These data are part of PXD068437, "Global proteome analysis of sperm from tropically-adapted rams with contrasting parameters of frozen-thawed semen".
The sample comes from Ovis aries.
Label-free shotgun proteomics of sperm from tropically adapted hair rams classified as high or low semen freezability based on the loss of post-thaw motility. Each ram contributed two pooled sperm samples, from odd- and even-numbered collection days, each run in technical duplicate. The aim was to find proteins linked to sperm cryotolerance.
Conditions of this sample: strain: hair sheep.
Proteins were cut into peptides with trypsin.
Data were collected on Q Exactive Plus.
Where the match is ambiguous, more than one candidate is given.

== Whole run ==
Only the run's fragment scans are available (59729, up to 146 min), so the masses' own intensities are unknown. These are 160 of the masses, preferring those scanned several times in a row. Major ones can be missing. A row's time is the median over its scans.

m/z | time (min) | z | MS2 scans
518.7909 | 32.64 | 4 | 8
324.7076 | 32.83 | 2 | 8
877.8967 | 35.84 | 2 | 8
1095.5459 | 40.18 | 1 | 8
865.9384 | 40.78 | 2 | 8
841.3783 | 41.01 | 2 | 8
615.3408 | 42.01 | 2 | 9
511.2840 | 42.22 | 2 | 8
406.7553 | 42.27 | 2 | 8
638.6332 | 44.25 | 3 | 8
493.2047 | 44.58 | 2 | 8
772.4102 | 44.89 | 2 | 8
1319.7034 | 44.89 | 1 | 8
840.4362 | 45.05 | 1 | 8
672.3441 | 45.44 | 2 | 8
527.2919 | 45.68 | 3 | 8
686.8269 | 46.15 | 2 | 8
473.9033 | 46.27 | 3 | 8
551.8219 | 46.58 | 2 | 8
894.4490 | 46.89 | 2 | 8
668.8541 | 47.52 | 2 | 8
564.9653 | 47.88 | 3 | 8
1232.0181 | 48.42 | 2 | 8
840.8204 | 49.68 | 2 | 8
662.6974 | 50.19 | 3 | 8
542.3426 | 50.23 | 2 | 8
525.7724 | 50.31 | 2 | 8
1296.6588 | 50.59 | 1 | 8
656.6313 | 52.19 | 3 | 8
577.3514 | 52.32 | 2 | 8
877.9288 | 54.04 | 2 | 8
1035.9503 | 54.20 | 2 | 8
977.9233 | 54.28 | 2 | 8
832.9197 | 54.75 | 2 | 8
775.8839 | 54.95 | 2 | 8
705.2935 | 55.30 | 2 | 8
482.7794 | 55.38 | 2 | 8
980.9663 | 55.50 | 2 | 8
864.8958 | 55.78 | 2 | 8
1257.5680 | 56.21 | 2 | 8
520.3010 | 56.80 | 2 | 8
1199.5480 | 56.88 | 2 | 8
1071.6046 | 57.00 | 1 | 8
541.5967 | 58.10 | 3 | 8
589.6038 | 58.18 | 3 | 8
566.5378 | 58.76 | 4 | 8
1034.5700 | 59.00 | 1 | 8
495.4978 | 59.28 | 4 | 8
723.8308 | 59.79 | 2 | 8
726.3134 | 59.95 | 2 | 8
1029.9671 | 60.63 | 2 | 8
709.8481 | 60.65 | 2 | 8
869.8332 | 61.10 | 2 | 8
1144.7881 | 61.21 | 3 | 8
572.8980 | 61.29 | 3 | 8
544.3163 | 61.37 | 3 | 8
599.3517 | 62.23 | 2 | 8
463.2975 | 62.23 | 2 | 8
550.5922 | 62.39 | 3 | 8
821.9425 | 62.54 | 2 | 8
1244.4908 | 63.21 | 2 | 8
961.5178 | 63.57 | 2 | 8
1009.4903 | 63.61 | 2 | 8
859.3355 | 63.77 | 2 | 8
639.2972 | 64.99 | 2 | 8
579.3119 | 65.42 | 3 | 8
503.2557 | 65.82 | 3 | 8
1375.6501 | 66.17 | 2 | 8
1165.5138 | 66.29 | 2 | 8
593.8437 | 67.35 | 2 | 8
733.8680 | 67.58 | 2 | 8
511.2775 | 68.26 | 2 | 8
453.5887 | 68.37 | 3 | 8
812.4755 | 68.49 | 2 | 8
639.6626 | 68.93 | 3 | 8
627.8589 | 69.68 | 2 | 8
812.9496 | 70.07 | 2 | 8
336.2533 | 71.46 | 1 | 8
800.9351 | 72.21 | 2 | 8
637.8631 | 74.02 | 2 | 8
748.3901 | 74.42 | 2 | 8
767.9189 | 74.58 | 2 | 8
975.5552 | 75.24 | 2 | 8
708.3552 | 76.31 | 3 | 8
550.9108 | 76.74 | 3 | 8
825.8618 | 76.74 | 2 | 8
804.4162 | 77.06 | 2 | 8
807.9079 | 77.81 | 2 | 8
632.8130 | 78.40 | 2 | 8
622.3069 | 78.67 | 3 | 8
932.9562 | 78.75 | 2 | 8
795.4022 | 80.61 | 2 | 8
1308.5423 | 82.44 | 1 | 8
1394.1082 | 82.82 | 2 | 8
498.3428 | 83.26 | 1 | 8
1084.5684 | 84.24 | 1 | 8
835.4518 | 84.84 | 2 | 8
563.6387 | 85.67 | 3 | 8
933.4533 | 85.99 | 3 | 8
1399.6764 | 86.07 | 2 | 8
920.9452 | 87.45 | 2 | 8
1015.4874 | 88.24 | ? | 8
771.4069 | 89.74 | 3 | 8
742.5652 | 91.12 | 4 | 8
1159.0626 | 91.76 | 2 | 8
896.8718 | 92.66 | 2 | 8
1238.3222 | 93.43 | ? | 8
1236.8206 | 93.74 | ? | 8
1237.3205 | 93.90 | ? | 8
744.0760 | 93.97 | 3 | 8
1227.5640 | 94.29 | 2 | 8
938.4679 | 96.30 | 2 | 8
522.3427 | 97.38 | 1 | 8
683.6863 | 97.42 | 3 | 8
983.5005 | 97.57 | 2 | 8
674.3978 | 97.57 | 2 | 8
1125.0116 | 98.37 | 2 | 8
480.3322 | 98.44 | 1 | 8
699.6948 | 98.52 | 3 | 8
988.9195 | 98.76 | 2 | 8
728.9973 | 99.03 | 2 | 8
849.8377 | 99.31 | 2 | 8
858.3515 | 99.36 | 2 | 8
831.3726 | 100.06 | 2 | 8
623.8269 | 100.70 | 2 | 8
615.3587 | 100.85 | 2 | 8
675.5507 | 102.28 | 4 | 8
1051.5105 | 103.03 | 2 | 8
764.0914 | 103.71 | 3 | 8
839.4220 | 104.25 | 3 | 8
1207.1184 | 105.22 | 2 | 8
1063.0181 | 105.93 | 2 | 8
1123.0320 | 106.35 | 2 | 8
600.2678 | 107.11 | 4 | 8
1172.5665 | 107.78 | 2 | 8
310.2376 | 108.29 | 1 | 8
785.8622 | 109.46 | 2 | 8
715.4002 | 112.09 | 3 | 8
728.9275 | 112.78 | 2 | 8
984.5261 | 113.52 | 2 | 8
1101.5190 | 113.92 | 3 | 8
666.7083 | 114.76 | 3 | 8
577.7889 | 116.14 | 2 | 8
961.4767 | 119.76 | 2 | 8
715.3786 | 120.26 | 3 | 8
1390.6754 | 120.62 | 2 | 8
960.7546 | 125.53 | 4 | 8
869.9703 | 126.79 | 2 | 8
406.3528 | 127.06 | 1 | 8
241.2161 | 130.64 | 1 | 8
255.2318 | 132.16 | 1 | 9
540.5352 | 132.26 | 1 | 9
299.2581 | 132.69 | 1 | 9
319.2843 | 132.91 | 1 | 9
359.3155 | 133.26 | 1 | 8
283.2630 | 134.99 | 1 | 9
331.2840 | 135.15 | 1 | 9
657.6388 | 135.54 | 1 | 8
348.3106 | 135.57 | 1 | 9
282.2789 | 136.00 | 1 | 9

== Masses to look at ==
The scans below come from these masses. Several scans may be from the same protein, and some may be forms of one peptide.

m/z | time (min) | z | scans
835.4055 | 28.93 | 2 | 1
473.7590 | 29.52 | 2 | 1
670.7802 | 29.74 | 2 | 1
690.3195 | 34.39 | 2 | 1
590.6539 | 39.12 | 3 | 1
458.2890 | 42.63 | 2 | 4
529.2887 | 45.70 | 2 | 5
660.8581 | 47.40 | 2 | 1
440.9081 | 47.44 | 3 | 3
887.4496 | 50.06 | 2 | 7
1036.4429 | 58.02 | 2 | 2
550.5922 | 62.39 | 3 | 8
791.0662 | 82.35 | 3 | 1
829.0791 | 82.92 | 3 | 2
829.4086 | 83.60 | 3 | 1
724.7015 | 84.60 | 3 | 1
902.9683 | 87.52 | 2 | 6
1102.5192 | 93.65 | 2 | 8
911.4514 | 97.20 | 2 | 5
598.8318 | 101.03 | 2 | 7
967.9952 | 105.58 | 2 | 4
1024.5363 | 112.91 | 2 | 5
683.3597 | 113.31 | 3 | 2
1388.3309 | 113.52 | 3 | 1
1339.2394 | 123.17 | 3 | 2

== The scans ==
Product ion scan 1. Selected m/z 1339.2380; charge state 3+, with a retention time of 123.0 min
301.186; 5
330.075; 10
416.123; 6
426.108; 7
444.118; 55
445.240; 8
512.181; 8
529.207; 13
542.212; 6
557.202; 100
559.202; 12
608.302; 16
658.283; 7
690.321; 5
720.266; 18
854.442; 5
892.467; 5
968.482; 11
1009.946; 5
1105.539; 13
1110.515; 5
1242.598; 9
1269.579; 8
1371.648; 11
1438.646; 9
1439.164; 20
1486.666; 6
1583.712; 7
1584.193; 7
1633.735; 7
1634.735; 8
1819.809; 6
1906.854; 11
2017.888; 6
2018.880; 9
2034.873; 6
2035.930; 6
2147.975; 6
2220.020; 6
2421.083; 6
Annotated peaks: 301.186 is y3+; 445.240 is y5+; 608.302 is y6+; 854.442 is y8+; 968.482 is y9+; 1105.539 is y10+; 1242.598 is y11+; 1371.648 is y12+; 1486.666 is y13+; 1633.735 is y14+; 1819.809 is y15+; 1906.854 is y16+; 2147.975 is y18+; 2421.083 is y21+; 1438.646 is y25++; 330.075 is b3+; 444.118 is b4+; 557.202 is b5+; 720.266 is b6+; 2017.888 is y17-NH3+; 426.108 is b4-H2O+; 416.123 is a4+; 529.207 is a5+; 658.283 is int PTAWSD; 1634.735 is y14+ iso1; 2018.880 is y17-NH3+ iso1
Best match: C(+39.99)GENLYMSSDPTAWSDAIQSWFDEHHNFVYGSGPK (confidence 70%)

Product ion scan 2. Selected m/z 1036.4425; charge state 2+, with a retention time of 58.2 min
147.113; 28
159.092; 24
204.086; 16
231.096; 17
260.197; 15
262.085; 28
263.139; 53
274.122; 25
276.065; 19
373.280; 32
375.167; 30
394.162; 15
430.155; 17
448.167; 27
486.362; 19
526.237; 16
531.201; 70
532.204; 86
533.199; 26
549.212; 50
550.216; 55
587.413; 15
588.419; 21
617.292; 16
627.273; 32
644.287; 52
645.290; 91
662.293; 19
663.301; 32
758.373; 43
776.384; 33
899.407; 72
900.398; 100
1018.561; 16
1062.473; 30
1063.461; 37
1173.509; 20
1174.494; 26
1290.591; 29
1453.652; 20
Annotated peaks: nothing assigned
Best match: none found

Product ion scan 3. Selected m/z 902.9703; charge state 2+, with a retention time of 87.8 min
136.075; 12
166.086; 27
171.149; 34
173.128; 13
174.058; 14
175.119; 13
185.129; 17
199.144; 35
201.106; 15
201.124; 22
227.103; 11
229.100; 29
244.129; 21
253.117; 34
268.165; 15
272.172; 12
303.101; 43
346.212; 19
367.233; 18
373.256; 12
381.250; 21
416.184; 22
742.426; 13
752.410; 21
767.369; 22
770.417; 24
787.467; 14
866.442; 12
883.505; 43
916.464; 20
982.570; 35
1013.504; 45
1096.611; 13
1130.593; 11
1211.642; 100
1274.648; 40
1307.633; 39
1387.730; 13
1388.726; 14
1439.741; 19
Annotated peaks: 166.086 is y1+; 253.117 is y2+; 199.144 is b2+; 346.212 is b3+; 770.417 is b7+; 883.505 is b8+; 982.570 is b9+; 1096.611 is b10+; 1211.642 is b11+; 1439.741 is b13+; 752.410 is b7-H2O+; 171.149 is a2+; 742.426 is a7+; 173.128 is int VT-CO; 201.106 is int PM-CO; 201.124 is int VT; 229.100 is int PM
Best match: VVFVTSHLVNDPMLSF (confidence 99%)

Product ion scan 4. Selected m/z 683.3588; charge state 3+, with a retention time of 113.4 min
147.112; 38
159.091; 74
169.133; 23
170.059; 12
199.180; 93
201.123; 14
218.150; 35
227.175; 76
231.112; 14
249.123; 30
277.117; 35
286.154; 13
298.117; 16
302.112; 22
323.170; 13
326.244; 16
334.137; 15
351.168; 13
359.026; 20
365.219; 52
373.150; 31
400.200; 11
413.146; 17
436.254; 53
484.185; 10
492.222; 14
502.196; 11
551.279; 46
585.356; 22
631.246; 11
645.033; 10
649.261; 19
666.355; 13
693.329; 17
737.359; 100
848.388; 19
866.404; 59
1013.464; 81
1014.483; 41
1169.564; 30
Annotated peaks: 147.112 is y1+; 218.150 is y2+; 365.219 is y3+; 436.254 is y4+; 551.279 is y5+; 737.359 is y6+; 866.404 is y7+; 1013.464 is y8+; 1169.564 is y10+; 227.175 is b2+; 326.244 is b3+; 201.123 is y2-NH3+; 848.388 is y7-H2O+; 666.355 is b6-NH3+; 199.180 is a2+; 249.123 is int FE-CO; 277.117 is int FE; 286.154 is int VW; 302.112 is int WD; 334.137 is int DAF; 373.150 is int WDA; 400.200 is int VWN; 502.196 is int EWDA; 159.091 is imm. W
Best match: LIVWNGPVGVFEWDAFAK (confidence 99%)

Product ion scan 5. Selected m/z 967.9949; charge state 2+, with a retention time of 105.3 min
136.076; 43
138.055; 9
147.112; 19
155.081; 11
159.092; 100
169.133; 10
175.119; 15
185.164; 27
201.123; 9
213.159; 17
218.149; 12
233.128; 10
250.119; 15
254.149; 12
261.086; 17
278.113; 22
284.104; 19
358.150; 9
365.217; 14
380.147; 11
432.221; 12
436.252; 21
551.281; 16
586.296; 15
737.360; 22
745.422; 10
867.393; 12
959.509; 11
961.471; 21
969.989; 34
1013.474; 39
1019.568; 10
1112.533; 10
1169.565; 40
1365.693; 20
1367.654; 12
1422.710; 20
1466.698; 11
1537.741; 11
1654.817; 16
Against scan 4, this peptide measures about 113.08 Da lighter. Shared peaks include that scan's y1+, y2+, y3+, y4+, y5+, y6+, y8+ and y10+. Moved by the same mass: scan 4's b3+ to 213.159 (b2+ here).
Annotated peaks: 147.112 is y1+; 218.149 is y2+; 365.217 is y3+; 436.252 is y4+; 551.281 is y5+; 737.360 is y6+; 1013.474 is y8+; 1112.533 is y9+; 1169.565 is y10+; 1365.693 is y12+; 1422.710 is y13+; 213.159 is b2+; 201.123 is y2-NH3+; 1367.654 is b12-NH3+; 185.164 is a2+; 155.081 is int GP; 254.149 is int GPV; 358.150 is int WNG; 159.092 is imm. W
Best match: IVWNGPVGVFEWDAFAK (confidence 99%)

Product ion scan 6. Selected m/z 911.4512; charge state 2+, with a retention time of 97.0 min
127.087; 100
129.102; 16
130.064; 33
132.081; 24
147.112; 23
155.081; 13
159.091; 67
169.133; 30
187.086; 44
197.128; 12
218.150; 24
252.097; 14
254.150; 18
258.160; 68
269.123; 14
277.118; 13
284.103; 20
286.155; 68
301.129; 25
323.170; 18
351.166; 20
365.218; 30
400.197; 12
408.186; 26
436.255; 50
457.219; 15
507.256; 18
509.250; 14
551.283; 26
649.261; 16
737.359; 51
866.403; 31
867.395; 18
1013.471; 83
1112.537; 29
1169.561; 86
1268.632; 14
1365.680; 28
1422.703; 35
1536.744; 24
Against scan 5, the neutral mass is about 113.09 Da lighter. Recurring here: that scan's y4+, y5+, y6+, y8+, y9+, y10+, y12+ and y13+.
Annotated peaks: 147.112 is y1+; 218.150 is y2+; 365.218 is y3+; 436.255 is y4+; 551.283 is y5+; 737.359 is y6+; 866.403 is y7+; 1013.471 is y8+; 1112.537 is y9+; 1169.561 is y10+; 1268.632 is y11+; 1365.680 is y12+; 1422.703 is y13+; 1536.744 is y14+; 286.155 is b2+; 400.197 is b3+; 457.219 is b4+; 129.102 is y1-H2O+; 258.160 is a2+; 127.087 is int GP-CO; 155.081 is int GP; 169.133 is int PV-CO; 197.128 is int PV; 254.150 is int GPV; 269.123 is int NGP; 277.118 is int FE; 301.129 is int WN; 159.091 is imm. W
Best match: VWNGPVGVFEWDAFAK (confidence 99%)

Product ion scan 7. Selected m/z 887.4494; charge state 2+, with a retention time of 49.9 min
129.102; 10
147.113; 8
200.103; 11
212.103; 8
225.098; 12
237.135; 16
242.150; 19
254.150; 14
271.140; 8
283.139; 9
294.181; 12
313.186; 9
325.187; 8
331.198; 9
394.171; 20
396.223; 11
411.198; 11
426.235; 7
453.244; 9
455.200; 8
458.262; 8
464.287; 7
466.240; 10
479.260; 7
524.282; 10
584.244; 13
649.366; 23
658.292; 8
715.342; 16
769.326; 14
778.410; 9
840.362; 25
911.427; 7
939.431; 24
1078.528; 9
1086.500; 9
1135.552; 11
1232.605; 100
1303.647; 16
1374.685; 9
Annotated peaks: 147.113 is y1+; 294.181 is y2+; 464.287 is y4+; 649.366 is y6+; 778.410 is y7+; 1078.528 is y10+; 1135.552 is y11+; 1232.605 is y12+; 1303.647 is y13+; 1374.685 is y14+; 129.102 is y1-H2O+; 254.150 is b3-H2O+; 453.244 is b5-H2O+; 524.282 is b6-H2O+; 200.103 is int QA; 212.103 is int PGG; 242.150 is int IQ; 271.140 is int QAA; 283.139 is int APGG; 313.186 is int IQA; 455.200 is int PGGGW; 584.244 is int PGGGWE
Best match: GTIQAAPGGGWEGQAVFK (confidence 99%)

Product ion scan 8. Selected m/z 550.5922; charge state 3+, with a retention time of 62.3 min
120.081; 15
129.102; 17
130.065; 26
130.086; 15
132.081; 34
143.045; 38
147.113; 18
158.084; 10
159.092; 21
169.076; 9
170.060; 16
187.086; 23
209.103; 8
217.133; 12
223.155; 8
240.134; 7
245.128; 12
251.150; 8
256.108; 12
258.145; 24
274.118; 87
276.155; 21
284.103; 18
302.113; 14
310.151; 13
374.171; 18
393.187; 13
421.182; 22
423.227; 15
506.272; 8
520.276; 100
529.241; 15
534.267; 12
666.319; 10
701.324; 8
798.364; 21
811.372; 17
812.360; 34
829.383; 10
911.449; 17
Annotated peaks: nothing assigned
Best match: unassigned

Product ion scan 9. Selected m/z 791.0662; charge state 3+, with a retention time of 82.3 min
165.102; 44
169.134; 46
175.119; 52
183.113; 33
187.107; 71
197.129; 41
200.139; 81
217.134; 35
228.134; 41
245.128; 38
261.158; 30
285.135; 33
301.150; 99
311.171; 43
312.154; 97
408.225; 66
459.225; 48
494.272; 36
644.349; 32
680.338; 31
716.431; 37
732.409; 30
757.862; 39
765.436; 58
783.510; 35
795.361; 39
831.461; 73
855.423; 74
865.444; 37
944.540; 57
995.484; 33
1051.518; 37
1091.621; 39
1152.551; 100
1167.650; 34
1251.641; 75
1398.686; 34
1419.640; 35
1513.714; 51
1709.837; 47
Annotated peaks: 865.444 is y7+; 1152.551 is y10+; 1398.686 is y12+; 1513.714 is y13+; 1709.837 is y15+; 855.423 is y15++; 187.107 is b2+; 301.150 is b3+; 200.139 is y2-H2O+; 312.154 is int PVD; 459.225 is int FPVD
Best match: SVNITFPVDFVTADKFEENAK (confidence 90%)

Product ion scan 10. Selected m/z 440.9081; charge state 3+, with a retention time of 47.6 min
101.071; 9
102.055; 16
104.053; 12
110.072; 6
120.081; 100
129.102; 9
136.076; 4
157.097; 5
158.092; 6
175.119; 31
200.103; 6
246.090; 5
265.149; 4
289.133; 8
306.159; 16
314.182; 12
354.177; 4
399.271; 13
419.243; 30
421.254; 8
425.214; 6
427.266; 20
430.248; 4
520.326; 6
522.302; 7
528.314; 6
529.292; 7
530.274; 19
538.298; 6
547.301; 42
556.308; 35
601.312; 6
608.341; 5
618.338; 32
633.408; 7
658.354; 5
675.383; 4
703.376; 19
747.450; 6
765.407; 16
Annotated peaks: 175.119 is y1+; 306.159 is y2+; 419.243 is y3+; 547.301 is y4+; 618.338 is y5+; 765.407 is y6+; 314.182 is b4+; 427.266 is b5+; 556.308 is b6+; 703.376 is b7+; 158.092 is y1-NH3+; 289.133 is y2-NH3+; 529.292 is y4-H2O+; 530.274 is y4-NH3+; 601.312 is y5-NH3+; 538.298 is b6-H2O+; 399.271 is a5+; 528.314 is a6+; 675.383 is a7+; 200.103 is int AQ; 101.071 is imm. Q; 102.055 is imm. E; 104.053 is imm. M; 120.081 is imm. F
Best match: KGGAIEFAQLMR (confidence 99%)

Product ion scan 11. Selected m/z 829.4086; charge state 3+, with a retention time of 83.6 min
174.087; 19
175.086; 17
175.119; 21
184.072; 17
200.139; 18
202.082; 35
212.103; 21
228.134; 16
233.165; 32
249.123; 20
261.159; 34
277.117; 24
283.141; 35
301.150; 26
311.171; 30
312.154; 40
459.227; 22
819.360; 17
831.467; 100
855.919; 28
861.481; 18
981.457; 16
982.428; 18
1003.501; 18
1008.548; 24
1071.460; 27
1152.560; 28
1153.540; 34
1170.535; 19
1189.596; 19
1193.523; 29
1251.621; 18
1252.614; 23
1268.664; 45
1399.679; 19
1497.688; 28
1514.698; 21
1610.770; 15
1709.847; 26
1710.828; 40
Annotated peaks: 981.457 is y8+; 1153.540 is y10+; 1252.614 is y11+; 1399.679 is y12+; 1514.698 is y13+; 1710.828 is y15+; 855.919 is y15++; 202.082 is b2+; 301.150 is b3+; 1170.535 is b21++; 200.139 is y2-H2O+; 1497.688 is y13-NH3+; 184.072 is b2-H2O+; 283.141 is b3-H2O+; 174.087 is a2+; 312.154 is int PVD; 459.227 is int FPVD
Best match: NSVNITFPVDFVTADKFEEN(+0.98)AK (confidence 80%)

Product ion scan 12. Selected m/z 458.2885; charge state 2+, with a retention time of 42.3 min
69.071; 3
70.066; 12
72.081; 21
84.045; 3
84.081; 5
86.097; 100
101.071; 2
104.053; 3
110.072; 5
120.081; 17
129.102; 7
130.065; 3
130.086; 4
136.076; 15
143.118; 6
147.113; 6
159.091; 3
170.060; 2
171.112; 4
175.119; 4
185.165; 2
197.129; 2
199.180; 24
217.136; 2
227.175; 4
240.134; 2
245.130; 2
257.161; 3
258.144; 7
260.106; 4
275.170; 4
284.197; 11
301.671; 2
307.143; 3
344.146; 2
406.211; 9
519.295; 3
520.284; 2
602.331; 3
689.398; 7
Annotated peaks: 147.113 is y1+; 275.170 is y2+; 406.211 is y3+; 519.295 is y4+; 689.398 is y6+; 227.175 is b2+; 284.197 is b3+; 129.102 is y1-H2O+; 130.086 is y1-NH3+; 257.161 is y2-H2O+; 258.144 is y2-NH3+; 199.180 is a2+; 143.118 is int IG-CO; 171.112 is int IG; 217.136 is int LM-CO; 245.130 is int LM; 260.106 is int MQ; 84.045 is imm. Q-NH3; 84.081 is imm. K-NH3; 86.097 is imm. L/I; 101.071 is imm. Q; 104.053 is imm. M
Best match: IIGILMQK (confidence 99%)

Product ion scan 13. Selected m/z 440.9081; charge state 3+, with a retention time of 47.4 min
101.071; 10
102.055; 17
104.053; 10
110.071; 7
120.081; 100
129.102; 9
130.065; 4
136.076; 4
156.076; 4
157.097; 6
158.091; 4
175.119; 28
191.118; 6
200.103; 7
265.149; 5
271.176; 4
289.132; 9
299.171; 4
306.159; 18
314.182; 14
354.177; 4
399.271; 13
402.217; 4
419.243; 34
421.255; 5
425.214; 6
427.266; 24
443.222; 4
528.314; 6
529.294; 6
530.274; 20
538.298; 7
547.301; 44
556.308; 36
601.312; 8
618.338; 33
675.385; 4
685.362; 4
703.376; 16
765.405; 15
The same precursor as scan 10 and at about the same time. The peaks in common include that scan's b6+, b7+, y1+, y2+, y3+, y4+, y5+ and y6+.
Annotated peaks: 175.119 is y1+; 306.159 is y2+; 419.243 is y3+; 547.301 is y4+; 618.338 is y5+; 765.405 is y6+; 314.182 is b4+; 427.266 is b5+; 556.308 is b6+; 703.376 is b7+; 158.091 is y1-NH3+; 289.132 is y2-NH3+; 402.217 is y3-NH3+; 529.294 is y4-H2O+; 530.274 is y4-NH3+; 601.312 is y5-NH3+; 538.298 is b6-H2O+; 685.362 is b7-H2O+; 443.222 is b9-NH3++; 399.271 is a5+; 528.314 is a6+; 675.385 is a7+; 200.103 is int AQ; 299.171 is int GGAI; 101.071 is imm. Q; 102.055 is imm. E; 104.053 is imm. M; 120.081 is imm. F
Best match: KGGAIEFAQLMR (confidence 99%)

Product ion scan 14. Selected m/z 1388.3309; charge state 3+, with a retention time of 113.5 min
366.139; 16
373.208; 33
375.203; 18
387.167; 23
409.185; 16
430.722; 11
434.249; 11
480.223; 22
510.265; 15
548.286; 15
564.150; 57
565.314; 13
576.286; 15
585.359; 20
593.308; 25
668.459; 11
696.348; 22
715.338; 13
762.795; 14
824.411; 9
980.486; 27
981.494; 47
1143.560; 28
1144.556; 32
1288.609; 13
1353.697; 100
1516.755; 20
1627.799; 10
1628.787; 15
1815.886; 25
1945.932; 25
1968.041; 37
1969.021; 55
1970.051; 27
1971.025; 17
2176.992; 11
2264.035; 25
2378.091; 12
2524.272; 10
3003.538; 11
Annotated peaks: 373.208 is y3+; 510.265 is y4+; 696.348 is y5+; 824.411 is y6+; 980.486 is y8+; 1143.560 is y9+; 1353.697 is y11+; 1516.755 is y12+; 1815.886 is y15+; 2176.992 is y18+; 2264.035 is y19+; 480.223 is b4+; 593.308 is b5+; 1627.799 is y13-NH3+; 576.286 is b5-NH3+; 565.314 is a5+; 375.203 is int FNI; 409.185 is int FFN; 981.494 is y8+ iso1; 1144.556 is y9+ iso1
Best match: AFFNILTTNTDGNIDFISTMEGNQYPIYGVQWHPEK picked at isotope +2 (confidence 90%)

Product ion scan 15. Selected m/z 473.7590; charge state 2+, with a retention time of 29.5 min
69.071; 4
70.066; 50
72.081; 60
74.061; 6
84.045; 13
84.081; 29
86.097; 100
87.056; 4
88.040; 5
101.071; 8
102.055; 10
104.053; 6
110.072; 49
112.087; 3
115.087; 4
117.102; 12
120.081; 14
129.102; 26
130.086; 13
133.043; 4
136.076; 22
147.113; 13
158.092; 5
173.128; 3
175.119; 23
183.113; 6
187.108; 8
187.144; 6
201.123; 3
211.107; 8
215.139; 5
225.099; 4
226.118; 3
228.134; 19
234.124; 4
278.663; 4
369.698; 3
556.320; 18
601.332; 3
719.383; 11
Annotated peaks: 175.119 is y1+; 556.320 is y5+; 278.663 is y5++; 719.383 is y6+; 228.134 is b2+; 158.092 is y1-NH3+; 211.107 is b2-NH3+; 70.066 is imm. P; 72.081 is imm. V; 84.045 is imm. Q-NH3; 101.071 is imm. Q; 112.087 is imm. R-NH3; 136.076 is imm. Y
Best match: VQYPQGVR (confidence 90%)

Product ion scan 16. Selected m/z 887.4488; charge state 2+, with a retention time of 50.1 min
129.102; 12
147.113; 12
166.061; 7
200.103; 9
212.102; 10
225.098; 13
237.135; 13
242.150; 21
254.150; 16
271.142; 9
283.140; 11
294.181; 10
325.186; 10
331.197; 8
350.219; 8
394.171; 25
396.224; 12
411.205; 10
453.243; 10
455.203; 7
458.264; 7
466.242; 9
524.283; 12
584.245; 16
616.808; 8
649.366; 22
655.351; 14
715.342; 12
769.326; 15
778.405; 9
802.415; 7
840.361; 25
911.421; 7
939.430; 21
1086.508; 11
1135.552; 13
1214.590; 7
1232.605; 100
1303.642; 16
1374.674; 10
The same precursor as scan 7 and at about the same time. Recurring here: that scan's y1+, y2+, y6+, y7+, y11+, y12+, y13+ and y14+.
Annotated peaks: 147.113 is y1+; 294.181 is y2+; 649.366 is y6+; 778.405 is y7+; 1135.552 is y11+; 1232.605 is y12+; 616.808 is y12++; 1303.642 is y13+; 1374.674 is y14+; 129.102 is y1-H2O+; 1214.590 is y12-H2O+; 254.150 is b3-H2O+; 453.243 is b5-H2O+; 524.283 is b6-H2O+; 200.103 is int QA; 212.102 is int PGG; 242.150 is int IQ; 271.142 is int QAA; 283.140 is int APGG; 455.203 is int PGGGW; 584.245 is int PGGGWE
Best match: GTIQAAPGGGWEGQAVFK (confidence 90%)

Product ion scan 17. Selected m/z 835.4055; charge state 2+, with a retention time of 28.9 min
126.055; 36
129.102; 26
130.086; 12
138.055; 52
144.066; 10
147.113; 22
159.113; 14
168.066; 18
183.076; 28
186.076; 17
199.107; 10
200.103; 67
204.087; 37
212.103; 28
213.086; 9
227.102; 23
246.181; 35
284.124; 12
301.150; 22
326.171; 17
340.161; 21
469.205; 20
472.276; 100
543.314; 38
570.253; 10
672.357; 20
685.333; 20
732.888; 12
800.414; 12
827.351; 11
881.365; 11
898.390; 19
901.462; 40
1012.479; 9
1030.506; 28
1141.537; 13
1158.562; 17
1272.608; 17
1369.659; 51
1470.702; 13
Annotated peaks: 147.113 is y1+; 246.181 is y2+; 472.276 is y4+; 543.314 is y5+; 672.357 is y6+; 800.414 is y7+; 901.462 is y8+; 1030.506 is y9+; 1158.562 is y10+; 1272.608 is y11+; 1369.659 is y12+; 685.333 is y12++; 1470.702 is y13+; 200.103 is b2+; 301.150 is b3+; 129.102 is y1-H2O+; 130.086 is y1-NH3+; 1141.537 is y10-NH3+; 183.076 is b2-NH3+; 284.124 is b3-NH3+; 199.107 is int TP; 212.103 is int PN; 227.102 is int PE; 326.171 is int PEV; 340.161 is int PNQ; 469.205 is int PNQE; 570.253 is int PNQET
Best match: AQTPNQETQEAPEVK (confidence 99%)

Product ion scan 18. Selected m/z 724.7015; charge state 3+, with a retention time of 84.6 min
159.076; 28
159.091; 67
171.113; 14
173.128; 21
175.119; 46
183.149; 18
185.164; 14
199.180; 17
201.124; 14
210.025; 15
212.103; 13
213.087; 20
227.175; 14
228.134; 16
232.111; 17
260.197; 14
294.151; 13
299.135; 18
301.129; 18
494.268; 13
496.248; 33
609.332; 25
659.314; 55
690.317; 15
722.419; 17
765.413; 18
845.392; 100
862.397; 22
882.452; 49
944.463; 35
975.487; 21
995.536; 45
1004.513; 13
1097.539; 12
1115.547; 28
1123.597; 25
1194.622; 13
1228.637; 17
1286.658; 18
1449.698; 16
Annotated peaks: 175.119 is y1+; 496.248 is y4+; 659.314 is y5+; 845.392 is y6+; 944.463 is y7+; 1286.658 is y10+; 159.076 is b2+; 1115.547 is b11+; 1228.637 is b12+; 299.135 is b4-H2O+; 1097.539 is b11-H2O+; 301.129 is int HY; 159.091 is imm. W
Best match: SASAIVGHYTQLVWYSSFR (confidence 99%)

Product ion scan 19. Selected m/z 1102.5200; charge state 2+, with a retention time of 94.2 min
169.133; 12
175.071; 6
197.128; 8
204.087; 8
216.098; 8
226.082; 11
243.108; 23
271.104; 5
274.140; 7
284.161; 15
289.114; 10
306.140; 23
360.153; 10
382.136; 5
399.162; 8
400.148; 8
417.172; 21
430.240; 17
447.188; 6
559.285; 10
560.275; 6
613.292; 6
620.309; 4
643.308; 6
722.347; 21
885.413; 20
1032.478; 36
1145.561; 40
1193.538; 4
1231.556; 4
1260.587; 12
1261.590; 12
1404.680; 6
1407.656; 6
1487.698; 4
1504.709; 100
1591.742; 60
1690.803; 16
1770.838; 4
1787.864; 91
Annotated peaks: nothing assigned
Best match: unassigned

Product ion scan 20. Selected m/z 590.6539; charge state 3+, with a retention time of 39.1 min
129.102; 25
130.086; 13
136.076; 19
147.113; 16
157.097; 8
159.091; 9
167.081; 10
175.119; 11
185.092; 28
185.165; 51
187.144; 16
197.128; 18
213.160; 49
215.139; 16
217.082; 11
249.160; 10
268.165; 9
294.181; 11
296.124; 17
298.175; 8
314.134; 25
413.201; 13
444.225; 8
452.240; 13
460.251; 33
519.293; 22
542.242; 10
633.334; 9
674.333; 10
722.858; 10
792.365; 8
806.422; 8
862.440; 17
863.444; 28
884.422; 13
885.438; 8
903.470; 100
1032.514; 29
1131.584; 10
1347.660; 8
Annotated peaks: 175.119 is y1+; 460.251 is y4+; 806.422 is y7+; 903.470 is y8+; 452.240 is y8++; 1032.514 is y9+; 1131.584 is y10+; 1347.660 is y12+; 674.333 is y12++; 722.858 is y13++; 213.160 is b2+; 185.165 is a2+; 157.097 is int PS-CO; 167.081 is int PS-H2O; 185.092 is int PS; 217.082 is int SE; 296.124 is int PSE-H2O; 298.175 is int IPS; 314.134 is int PSE; 413.201 is int PSEV; 444.225 is int PSMK; 542.242 is int PSEVE
Best match: VLIPSEVEPSMKPSTR (confidence 99%)

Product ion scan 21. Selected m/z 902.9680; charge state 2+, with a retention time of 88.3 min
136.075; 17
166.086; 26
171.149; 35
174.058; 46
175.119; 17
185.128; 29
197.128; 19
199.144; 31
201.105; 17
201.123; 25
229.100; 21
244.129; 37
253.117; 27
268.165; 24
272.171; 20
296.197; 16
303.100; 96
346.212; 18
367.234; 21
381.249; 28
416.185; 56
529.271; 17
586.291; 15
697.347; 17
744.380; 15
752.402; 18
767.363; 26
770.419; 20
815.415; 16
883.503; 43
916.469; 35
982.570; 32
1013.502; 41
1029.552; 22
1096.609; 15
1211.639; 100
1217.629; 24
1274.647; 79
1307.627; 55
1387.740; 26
Same precursor as scan 3 and at about the same time. The peaks in common include that scan's b3+, b7+, b8+, b9+, b10+, b11+, y1+ and y2+.
Annotated peaks: 166.086 is y1+; 253.117 is y2+; 199.144 is b2+; 346.212 is b3+; 770.419 is b7+; 883.503 is b8+; 982.570 is b9+; 1096.609 is b10+; 1211.639 is b11+; 752.402 is b7-H2O+; 171.149 is a2+
Best match: VVFVTSHLVNDPMLSF (confidence 99%)

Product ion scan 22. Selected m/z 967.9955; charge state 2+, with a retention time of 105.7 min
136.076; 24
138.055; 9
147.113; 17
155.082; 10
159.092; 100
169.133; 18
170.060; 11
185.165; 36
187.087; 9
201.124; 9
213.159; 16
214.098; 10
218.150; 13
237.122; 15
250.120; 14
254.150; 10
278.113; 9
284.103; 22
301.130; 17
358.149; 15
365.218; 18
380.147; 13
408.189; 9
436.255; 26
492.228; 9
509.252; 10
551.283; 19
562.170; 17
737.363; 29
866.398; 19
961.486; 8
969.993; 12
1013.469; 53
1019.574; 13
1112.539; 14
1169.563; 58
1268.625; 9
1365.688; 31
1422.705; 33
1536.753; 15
Same precursor as scan 5 and at about the same time. The peaks in common include that scan's y4+, y5+, y6+, y8+, y9+, y10+, y12+ and y13+.
Annotated peaks: 147.113 is y1+; 218.150 is y2+; 365.218 is y3+; 436.255 is y4+; 551.283 is y5+; 737.363 is y6+; 866.398 is y7+; 1013.469 is y8+; 1112.539 is y9+; 1169.563 is y10+; 1268.625 is y11+; 1365.688 is y12+; 1422.705 is y13+; 1536.753 is y14+; 213.159 is b2+; 201.124 is y2-NH3+; 185.165 is a2+; 155.082 is int GP; 254.150 is int GPV; 301.130 is int WN; 358.149 is int WNG; 159.092 is imm. W
Best match: IVWNGPVGVFEWDAFAK (confidence 99%)

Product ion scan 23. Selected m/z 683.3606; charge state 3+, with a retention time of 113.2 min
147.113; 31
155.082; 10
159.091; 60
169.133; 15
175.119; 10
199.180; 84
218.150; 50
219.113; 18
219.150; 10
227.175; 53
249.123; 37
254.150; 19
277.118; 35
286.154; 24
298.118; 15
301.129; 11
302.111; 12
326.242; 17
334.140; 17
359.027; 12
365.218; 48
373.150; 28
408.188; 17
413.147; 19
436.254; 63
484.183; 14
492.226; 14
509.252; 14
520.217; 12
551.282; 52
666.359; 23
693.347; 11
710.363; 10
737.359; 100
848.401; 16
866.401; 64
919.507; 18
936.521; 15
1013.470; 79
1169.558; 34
The same precursor as scan 4 and at about the same time. Recurring here: that scan's y2+, y3+, y4+, y5+, y6+, y7+, y8+ and y10+.
Annotated peaks: 147.113 is y1+; 218.150 is y2+; 365.218 is y3+; 436.254 is y4+; 551.282 is y5+; 737.359 is y6+; 866.401 is y7+; 1013.470 is y8+; 1169.558 is y10+; 227.175 is b2+; 326.242 is b3+; 936.521 is b9+; 666.359 is b6-NH3+; 919.507 is b9-NH3+; 199.180 is a2+; 155.082 is int GP; 219.113 is int AF; 249.123 is int FE-CO; 254.150 is int GPV; 277.118 is int FE; 286.154 is int VW; 301.129 is int WN; 302.111 is int WD; 334.140 is int DAF; 373.150 is int WDA; 520.217 is int WDAF; 159.091 is imm. W
Best match: LIVWNGPVGVFEWDAFAK (confidence 99%)

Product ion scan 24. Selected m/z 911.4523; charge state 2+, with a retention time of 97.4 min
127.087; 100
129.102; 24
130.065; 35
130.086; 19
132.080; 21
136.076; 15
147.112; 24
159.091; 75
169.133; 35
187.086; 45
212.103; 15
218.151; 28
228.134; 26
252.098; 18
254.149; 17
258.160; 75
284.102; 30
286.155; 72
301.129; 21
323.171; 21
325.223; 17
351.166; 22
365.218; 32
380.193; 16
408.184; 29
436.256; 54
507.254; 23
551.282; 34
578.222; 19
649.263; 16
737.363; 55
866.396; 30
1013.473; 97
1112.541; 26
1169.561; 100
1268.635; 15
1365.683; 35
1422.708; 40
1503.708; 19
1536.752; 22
Same precursor as scan 6 and at about the same time. Recurring here: that scan's y7+, y8+, y9+, y10+, y11+, y12+, y13+ and y14+.
Annotated peaks: 147.112 is y1+; 218.151 is y2+; 365.218 is y3+; 436.256 is y4+; 551.282 is y5+; 737.363 is y6+; 866.396 is y7+; 1013.473 is y8+; 1112.541 is y9+; 1169.561 is y10+; 1268.635 is y11+; 1365.683 is y12+; 1422.708 is y13+; 1536.752 is y14+; 286.155 is b2+; 129.102 is y1-H2O+; 130.086 is y1-NH3+; 258.160 is a2+; 254.149 is int GPV; 301.129 is int WN; 578.222 is int FEWD; 159.091 is imm. W
Best match: VWNGPVGVFEWDAFAK (confidence 99%)

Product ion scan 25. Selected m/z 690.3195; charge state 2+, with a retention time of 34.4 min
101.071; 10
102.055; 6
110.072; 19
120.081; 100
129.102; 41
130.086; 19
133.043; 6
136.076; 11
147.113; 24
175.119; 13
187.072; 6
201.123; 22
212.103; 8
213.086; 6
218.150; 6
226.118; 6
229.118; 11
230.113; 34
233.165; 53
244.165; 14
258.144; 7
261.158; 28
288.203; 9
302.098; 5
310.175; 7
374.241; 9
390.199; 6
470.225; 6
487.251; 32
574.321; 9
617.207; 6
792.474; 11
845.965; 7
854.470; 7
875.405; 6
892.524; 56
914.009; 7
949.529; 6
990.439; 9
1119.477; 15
Annotated peaks: 147.113 is y1+; 374.241 is y3+; 574.321 is y5+; 875.405 is y8+; 990.439 is y9+; 261.158 is b2+; 390.199 is b3+; 1119.477 is b10+; 129.102 is y1-H2O+; 130.086 is y1-NH3+; 233.165 is a2+; 187.072 is int DA; 302.098 is int DAD; 102.055 is imm. E; 120.081 is imm. F
Best match: FLEDADDAELNK (confidence 99%)

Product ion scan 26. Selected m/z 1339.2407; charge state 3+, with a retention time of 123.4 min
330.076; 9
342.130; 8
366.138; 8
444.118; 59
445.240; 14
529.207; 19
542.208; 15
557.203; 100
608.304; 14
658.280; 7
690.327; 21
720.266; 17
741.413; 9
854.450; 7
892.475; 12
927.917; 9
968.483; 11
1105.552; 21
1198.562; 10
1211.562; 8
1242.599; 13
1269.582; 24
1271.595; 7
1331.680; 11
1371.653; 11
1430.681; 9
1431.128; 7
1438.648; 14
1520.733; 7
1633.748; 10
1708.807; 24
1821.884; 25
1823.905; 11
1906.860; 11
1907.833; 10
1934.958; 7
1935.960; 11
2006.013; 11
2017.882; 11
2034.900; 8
Annotated peaks: 445.240 is y5+; 608.304 is y6+; 854.450 is y8+; 968.483 is y9+; 1105.552 is y10+; 1242.599 is y11+; 1371.653 is y12+; 1633.748 is y14+; 1906.860 is y16+; 2034.900 is y17+; 1438.648 is y25++; 330.076 is b3+; 444.118 is b4+; 557.203 is b5+; 720.266 is b6+; 2017.882 is y17-NH3+; 529.207 is a5+; 658.280 is int PTAWSD
Best match: C(+39.99)GENLYMSSDPTAWSDAIQSWFDEHHNFVYGSGPK (confidence 40%)

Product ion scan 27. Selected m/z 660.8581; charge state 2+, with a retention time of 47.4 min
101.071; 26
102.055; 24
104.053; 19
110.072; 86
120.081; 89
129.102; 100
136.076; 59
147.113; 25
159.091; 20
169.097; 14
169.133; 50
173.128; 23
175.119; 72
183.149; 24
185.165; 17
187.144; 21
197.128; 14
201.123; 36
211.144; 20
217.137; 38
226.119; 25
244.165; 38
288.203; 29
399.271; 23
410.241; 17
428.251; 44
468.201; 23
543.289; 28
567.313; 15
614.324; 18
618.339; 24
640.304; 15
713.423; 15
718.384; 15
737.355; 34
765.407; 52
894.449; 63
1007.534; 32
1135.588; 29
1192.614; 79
The same neutral mass as scan 10, at another charge and at about the same time. Recurring here: scan 10's y1+, y5+ and y6+.
Annotated peaks: 175.119 is y1+; 618.339 is y5+; 765.407 is y6+; 894.449 is y7+; 1007.534 is y8+; 1135.588 is y10+; 1192.614 is y11+; 169.097 is b2-NH3+; 226.119 is b3-NH3+; 410.241 is b5-NH3+; 101.071 is imm. Q; 102.055 is imm. E; 104.053 is imm. M; 120.081 is imm. F
Best match: KGGAIEFAQLMR (confidence 99%)

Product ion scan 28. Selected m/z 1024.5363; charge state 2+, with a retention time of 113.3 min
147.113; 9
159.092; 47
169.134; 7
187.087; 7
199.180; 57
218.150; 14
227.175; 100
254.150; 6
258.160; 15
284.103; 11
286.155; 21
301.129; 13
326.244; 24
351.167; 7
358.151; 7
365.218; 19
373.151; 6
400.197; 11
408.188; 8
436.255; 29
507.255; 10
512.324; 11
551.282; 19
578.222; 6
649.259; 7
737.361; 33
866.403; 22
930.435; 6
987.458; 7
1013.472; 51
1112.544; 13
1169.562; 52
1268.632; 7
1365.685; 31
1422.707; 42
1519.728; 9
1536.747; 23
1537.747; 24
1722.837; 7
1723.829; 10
Same neutral mass as scan 23, at another charge and at about the same time. Recurring here: that scan's y2+, y3+, y4+, y5+, y6+, y7+, y8+ and y10+.
Annotated peaks: 147.113 is y1+; 218.150 is y2+; 365.218 is y3+; 436.255 is y4+; 551.282 is y5+; 737.361 is y6+; 866.403 is y7+; 1013.472 is y8+; 1112.544 is y9+; 1169.562 is y10+; 1268.632 is y11+; 1365.685 is y12+; 1422.707 is y13+; 1536.747 is y14+; 1722.837 is y15+; 227.175 is b2+; 326.244 is b3+; 512.324 is b4+; 1519.728 is y14-NH3+; 199.180 is a2+; 254.150 is int GPV; 258.160 is int VW-CO; 286.155 is int VW; 301.129 is int WN; 358.151 is int WNG; 373.151 is int WDA; 400.197 is int VWN; 578.222 is int FEWD; 159.092 is imm. W; 1537.747 is y14+ iso1; 1723.829 is y15+ iso1
Best match: LIVWNGPVGVFEWDAFAK (confidence 99%)

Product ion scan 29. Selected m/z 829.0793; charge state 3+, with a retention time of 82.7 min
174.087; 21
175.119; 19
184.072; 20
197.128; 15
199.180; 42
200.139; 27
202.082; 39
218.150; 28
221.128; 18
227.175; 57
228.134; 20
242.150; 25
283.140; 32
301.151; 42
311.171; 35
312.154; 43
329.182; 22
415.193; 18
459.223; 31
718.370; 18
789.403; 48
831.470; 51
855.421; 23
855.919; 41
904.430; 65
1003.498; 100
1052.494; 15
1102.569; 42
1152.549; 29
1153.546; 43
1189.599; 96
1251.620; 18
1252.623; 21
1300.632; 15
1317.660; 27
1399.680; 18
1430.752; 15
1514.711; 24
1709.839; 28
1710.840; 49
Relative to scan 9, the neutral mass is about 114.04 Da heavier. Recurring here: that scan's y10+, y15+ and y15++. Moved by the same mass: that scan's b2+ to 301.151 (b3+ here), b3+ to 415.193 (b4+ here).
Annotated peaks: 218.150 is y2+; 1152.549 is y10+; 1251.620 is y11+; 1709.839 is y15+; 855.421 is y15++; 202.082 is b2+; 301.151 is b3+; 415.193 is b4+; 200.139 is y2-H2O+; 184.072 is b2-H2O+; 283.140 is b3-H2O+; 174.087 is a2+; 311.171 is int NIT-H2O; 312.154 is int PVD; 329.182 is int NIT; 459.223 is int FPVD; 855.919 is y15++ iso1; 1252.623 is y11+ iso1; 1710.840 is y15+ iso1
Best match: NSVNITFPVDFVTADKFEENAK (confidence 90%)

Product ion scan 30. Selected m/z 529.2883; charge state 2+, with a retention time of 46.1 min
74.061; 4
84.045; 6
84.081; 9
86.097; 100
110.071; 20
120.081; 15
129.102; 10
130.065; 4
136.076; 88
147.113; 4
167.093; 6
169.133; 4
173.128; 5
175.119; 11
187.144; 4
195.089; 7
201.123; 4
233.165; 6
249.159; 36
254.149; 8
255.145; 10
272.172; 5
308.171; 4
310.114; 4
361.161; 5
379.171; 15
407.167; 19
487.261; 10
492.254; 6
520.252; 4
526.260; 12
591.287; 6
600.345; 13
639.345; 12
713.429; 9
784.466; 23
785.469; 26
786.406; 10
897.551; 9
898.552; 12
Annotated peaks: 175.119 is y1+; 526.260 is y4+; 639.345 is y5+; 786.406 is y6+; 492.254 is y8-NH3++; 254.149 is b3-H2O+; 74.061 is imm. T; 86.097 is imm. L/I; 120.081 is imm. F; 136.076 is imm. Y
Best match: GTLFLTSYR (confidence 99%)

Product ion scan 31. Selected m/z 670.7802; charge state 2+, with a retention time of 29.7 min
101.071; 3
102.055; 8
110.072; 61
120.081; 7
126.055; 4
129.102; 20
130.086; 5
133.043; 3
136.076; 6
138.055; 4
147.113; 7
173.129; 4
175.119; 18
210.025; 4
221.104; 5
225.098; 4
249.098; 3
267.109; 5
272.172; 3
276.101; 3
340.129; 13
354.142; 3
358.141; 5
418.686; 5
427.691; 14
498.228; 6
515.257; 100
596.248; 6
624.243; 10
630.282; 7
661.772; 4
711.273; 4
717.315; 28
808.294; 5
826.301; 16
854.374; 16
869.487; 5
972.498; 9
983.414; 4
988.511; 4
Annotated peaks: 175.119 is y1+; 515.257 is y4+; 630.282 is y5+; 717.315 is y6+; 854.374 is y7+; 427.691 is y7++; 983.414 is y8+; 358.141 is b3+; 624.243 is b5+; 711.273 is b6+; 826.301 is b7+; 498.228 is y4-NH3+; 418.686 is y7-H2O++; 340.129 is b3-H2O+; 808.294 is b7-H2O+; 596.248 is a5+; 661.772 is precursor-H2O++; 225.098 is int HS; 249.098 is int EH-H2O; 267.109 is int EH; 354.142 is int EHS; 102.055 is imm. E; 110.072 is imm. H
Best match: C(+39.99)TLEHSDPNER (confidence 70%)

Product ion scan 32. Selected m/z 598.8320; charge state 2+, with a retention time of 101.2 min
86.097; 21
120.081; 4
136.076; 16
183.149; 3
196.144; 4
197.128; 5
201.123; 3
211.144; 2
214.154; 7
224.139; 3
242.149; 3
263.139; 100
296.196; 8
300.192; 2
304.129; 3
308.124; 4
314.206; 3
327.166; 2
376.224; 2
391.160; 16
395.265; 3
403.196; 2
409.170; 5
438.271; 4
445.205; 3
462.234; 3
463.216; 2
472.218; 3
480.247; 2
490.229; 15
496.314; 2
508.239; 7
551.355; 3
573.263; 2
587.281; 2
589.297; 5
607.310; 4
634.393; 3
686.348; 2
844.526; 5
Annotated peaks: nothing assigned
Best match: none found

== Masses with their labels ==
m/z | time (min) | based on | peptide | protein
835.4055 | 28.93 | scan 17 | AQTPNQETQEAPEVK | Doublecortin domain-containing protein 2C (A0A836ALN5)
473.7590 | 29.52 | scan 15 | VQYPQGVR | Septin-type G domain-containing protein (A0A836AB32)
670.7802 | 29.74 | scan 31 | C(+39.99)TLEHSDPNER (uncertain) | Phosphoglycerate kinase (A0A835ZQ49), if the peptide is right
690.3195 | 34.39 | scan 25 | FLEDADDAELNK | Septin-type G domain-containing protein (A0A836AB32)
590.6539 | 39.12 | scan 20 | VLIPSEVEPSMKPSTR | Septin-type G domain-containing protein (A0A836AB32)
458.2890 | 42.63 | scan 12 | IIGILMQK | GGH
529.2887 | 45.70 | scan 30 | GTLFLTSYR | Neuronal-specific septin-3 (A0A836ALI2)
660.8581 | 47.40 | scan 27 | KGGAIEFAQLMR | Neuronal-specific septin-3 (A0A836ALI2)
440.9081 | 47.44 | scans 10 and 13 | KGGAIEFAQLMR | Neuronal-specific septin-3 (A0A836ALI2)
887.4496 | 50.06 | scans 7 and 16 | GTIQAAPGGGWEGQAVFK | Neuronal-specific septin-3 (A0A836ALI2)
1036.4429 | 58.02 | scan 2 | unknown | -
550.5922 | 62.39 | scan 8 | unknown | -
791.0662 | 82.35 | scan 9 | SVNITFPVDFVTADKFEENAK | Phosphoglycerate kinase (A0A835ZQ49)
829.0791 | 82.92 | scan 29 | NSVNITFPVDFVTADKFEENAK | Phosphoglycerate kinase (A0A835ZQ49)
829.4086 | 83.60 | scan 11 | NSVNITFPVDFVTADKFEEN(+0.98)AK (uncertain) | Phosphoglycerate kinase (A0A835ZQ49), if the peptide is right
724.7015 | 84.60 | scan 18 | SASAIVGHYTQLVWYSSFR | Phosphoglycerate kinase (A0A835ZQ49)
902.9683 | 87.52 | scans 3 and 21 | VVFVTSHLVNDPMLSF | Neuronal-specific septin-3 (A0A836ALI2)
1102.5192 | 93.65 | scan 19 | unknown | -
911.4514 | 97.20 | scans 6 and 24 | VWNGPVGVFEWDAFAK | Phosphoglycerate kinase (A0A835ZQ49)
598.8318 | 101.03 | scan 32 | unknown | -
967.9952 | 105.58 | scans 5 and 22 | IVWNGPVGVFEWDAFAK | Phosphoglycerate kinase (A0A835ZQ49)
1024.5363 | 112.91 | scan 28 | LIVWNGPVGVFEWDAFAK | Phosphoglycerate kinase (A0A835ZQ49)
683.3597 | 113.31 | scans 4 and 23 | LIVWNGPVGVFEWDAFAK | Phosphoglycerate kinase (A0A835ZQ49)
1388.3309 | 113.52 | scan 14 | AFFNILTTNTDGNIDFISTMEGNQYPIYGVQWHPEK picked at isotope +2 | GGH
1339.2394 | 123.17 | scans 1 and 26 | C(+39.99)GENLYMSSDPTAWSDAIQSWFDEHHNFVYGSGPK (uncertain) | Phosphoglycerate kinase (A0A835ZQ49), if the peptide is right

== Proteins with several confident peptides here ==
- Scans 3, 7, 10, 13, 16, 21, 27 and 30: 4 peptides of Neuronal-specific septin-3 (JEQ12_015192, A0A836ALI2). These scans cover residues 714-738, 762-779 and 784-795 of its 894 residues.
- Scans 4, 5, 6, 9, 18, 22, 23, 24, 28 and 29: 6 peptides of Phosphoglycerate kinase (JEQ12_010433, A0A835ZQ49). These scans cover residues 593-614, 650-667 and 1136-1154 of its 1250 residues. Scans 1, 11, 26 and 31 may belong here too.
- Scans 12 and 14: 2 peptides of Gamma-glutamyl hydrolase (GGH, A0AC11DPD3). These scans cover residues 84-91 and 309-344 of its 415 residues.
- Scans 15, 20 and 25: 3 peptides of Septin-type G domain-containing protein (JEQ12_003395, A0A836AB32). These scans cover residues 188-195, 318-333 and 558-569 of its 1011 residues.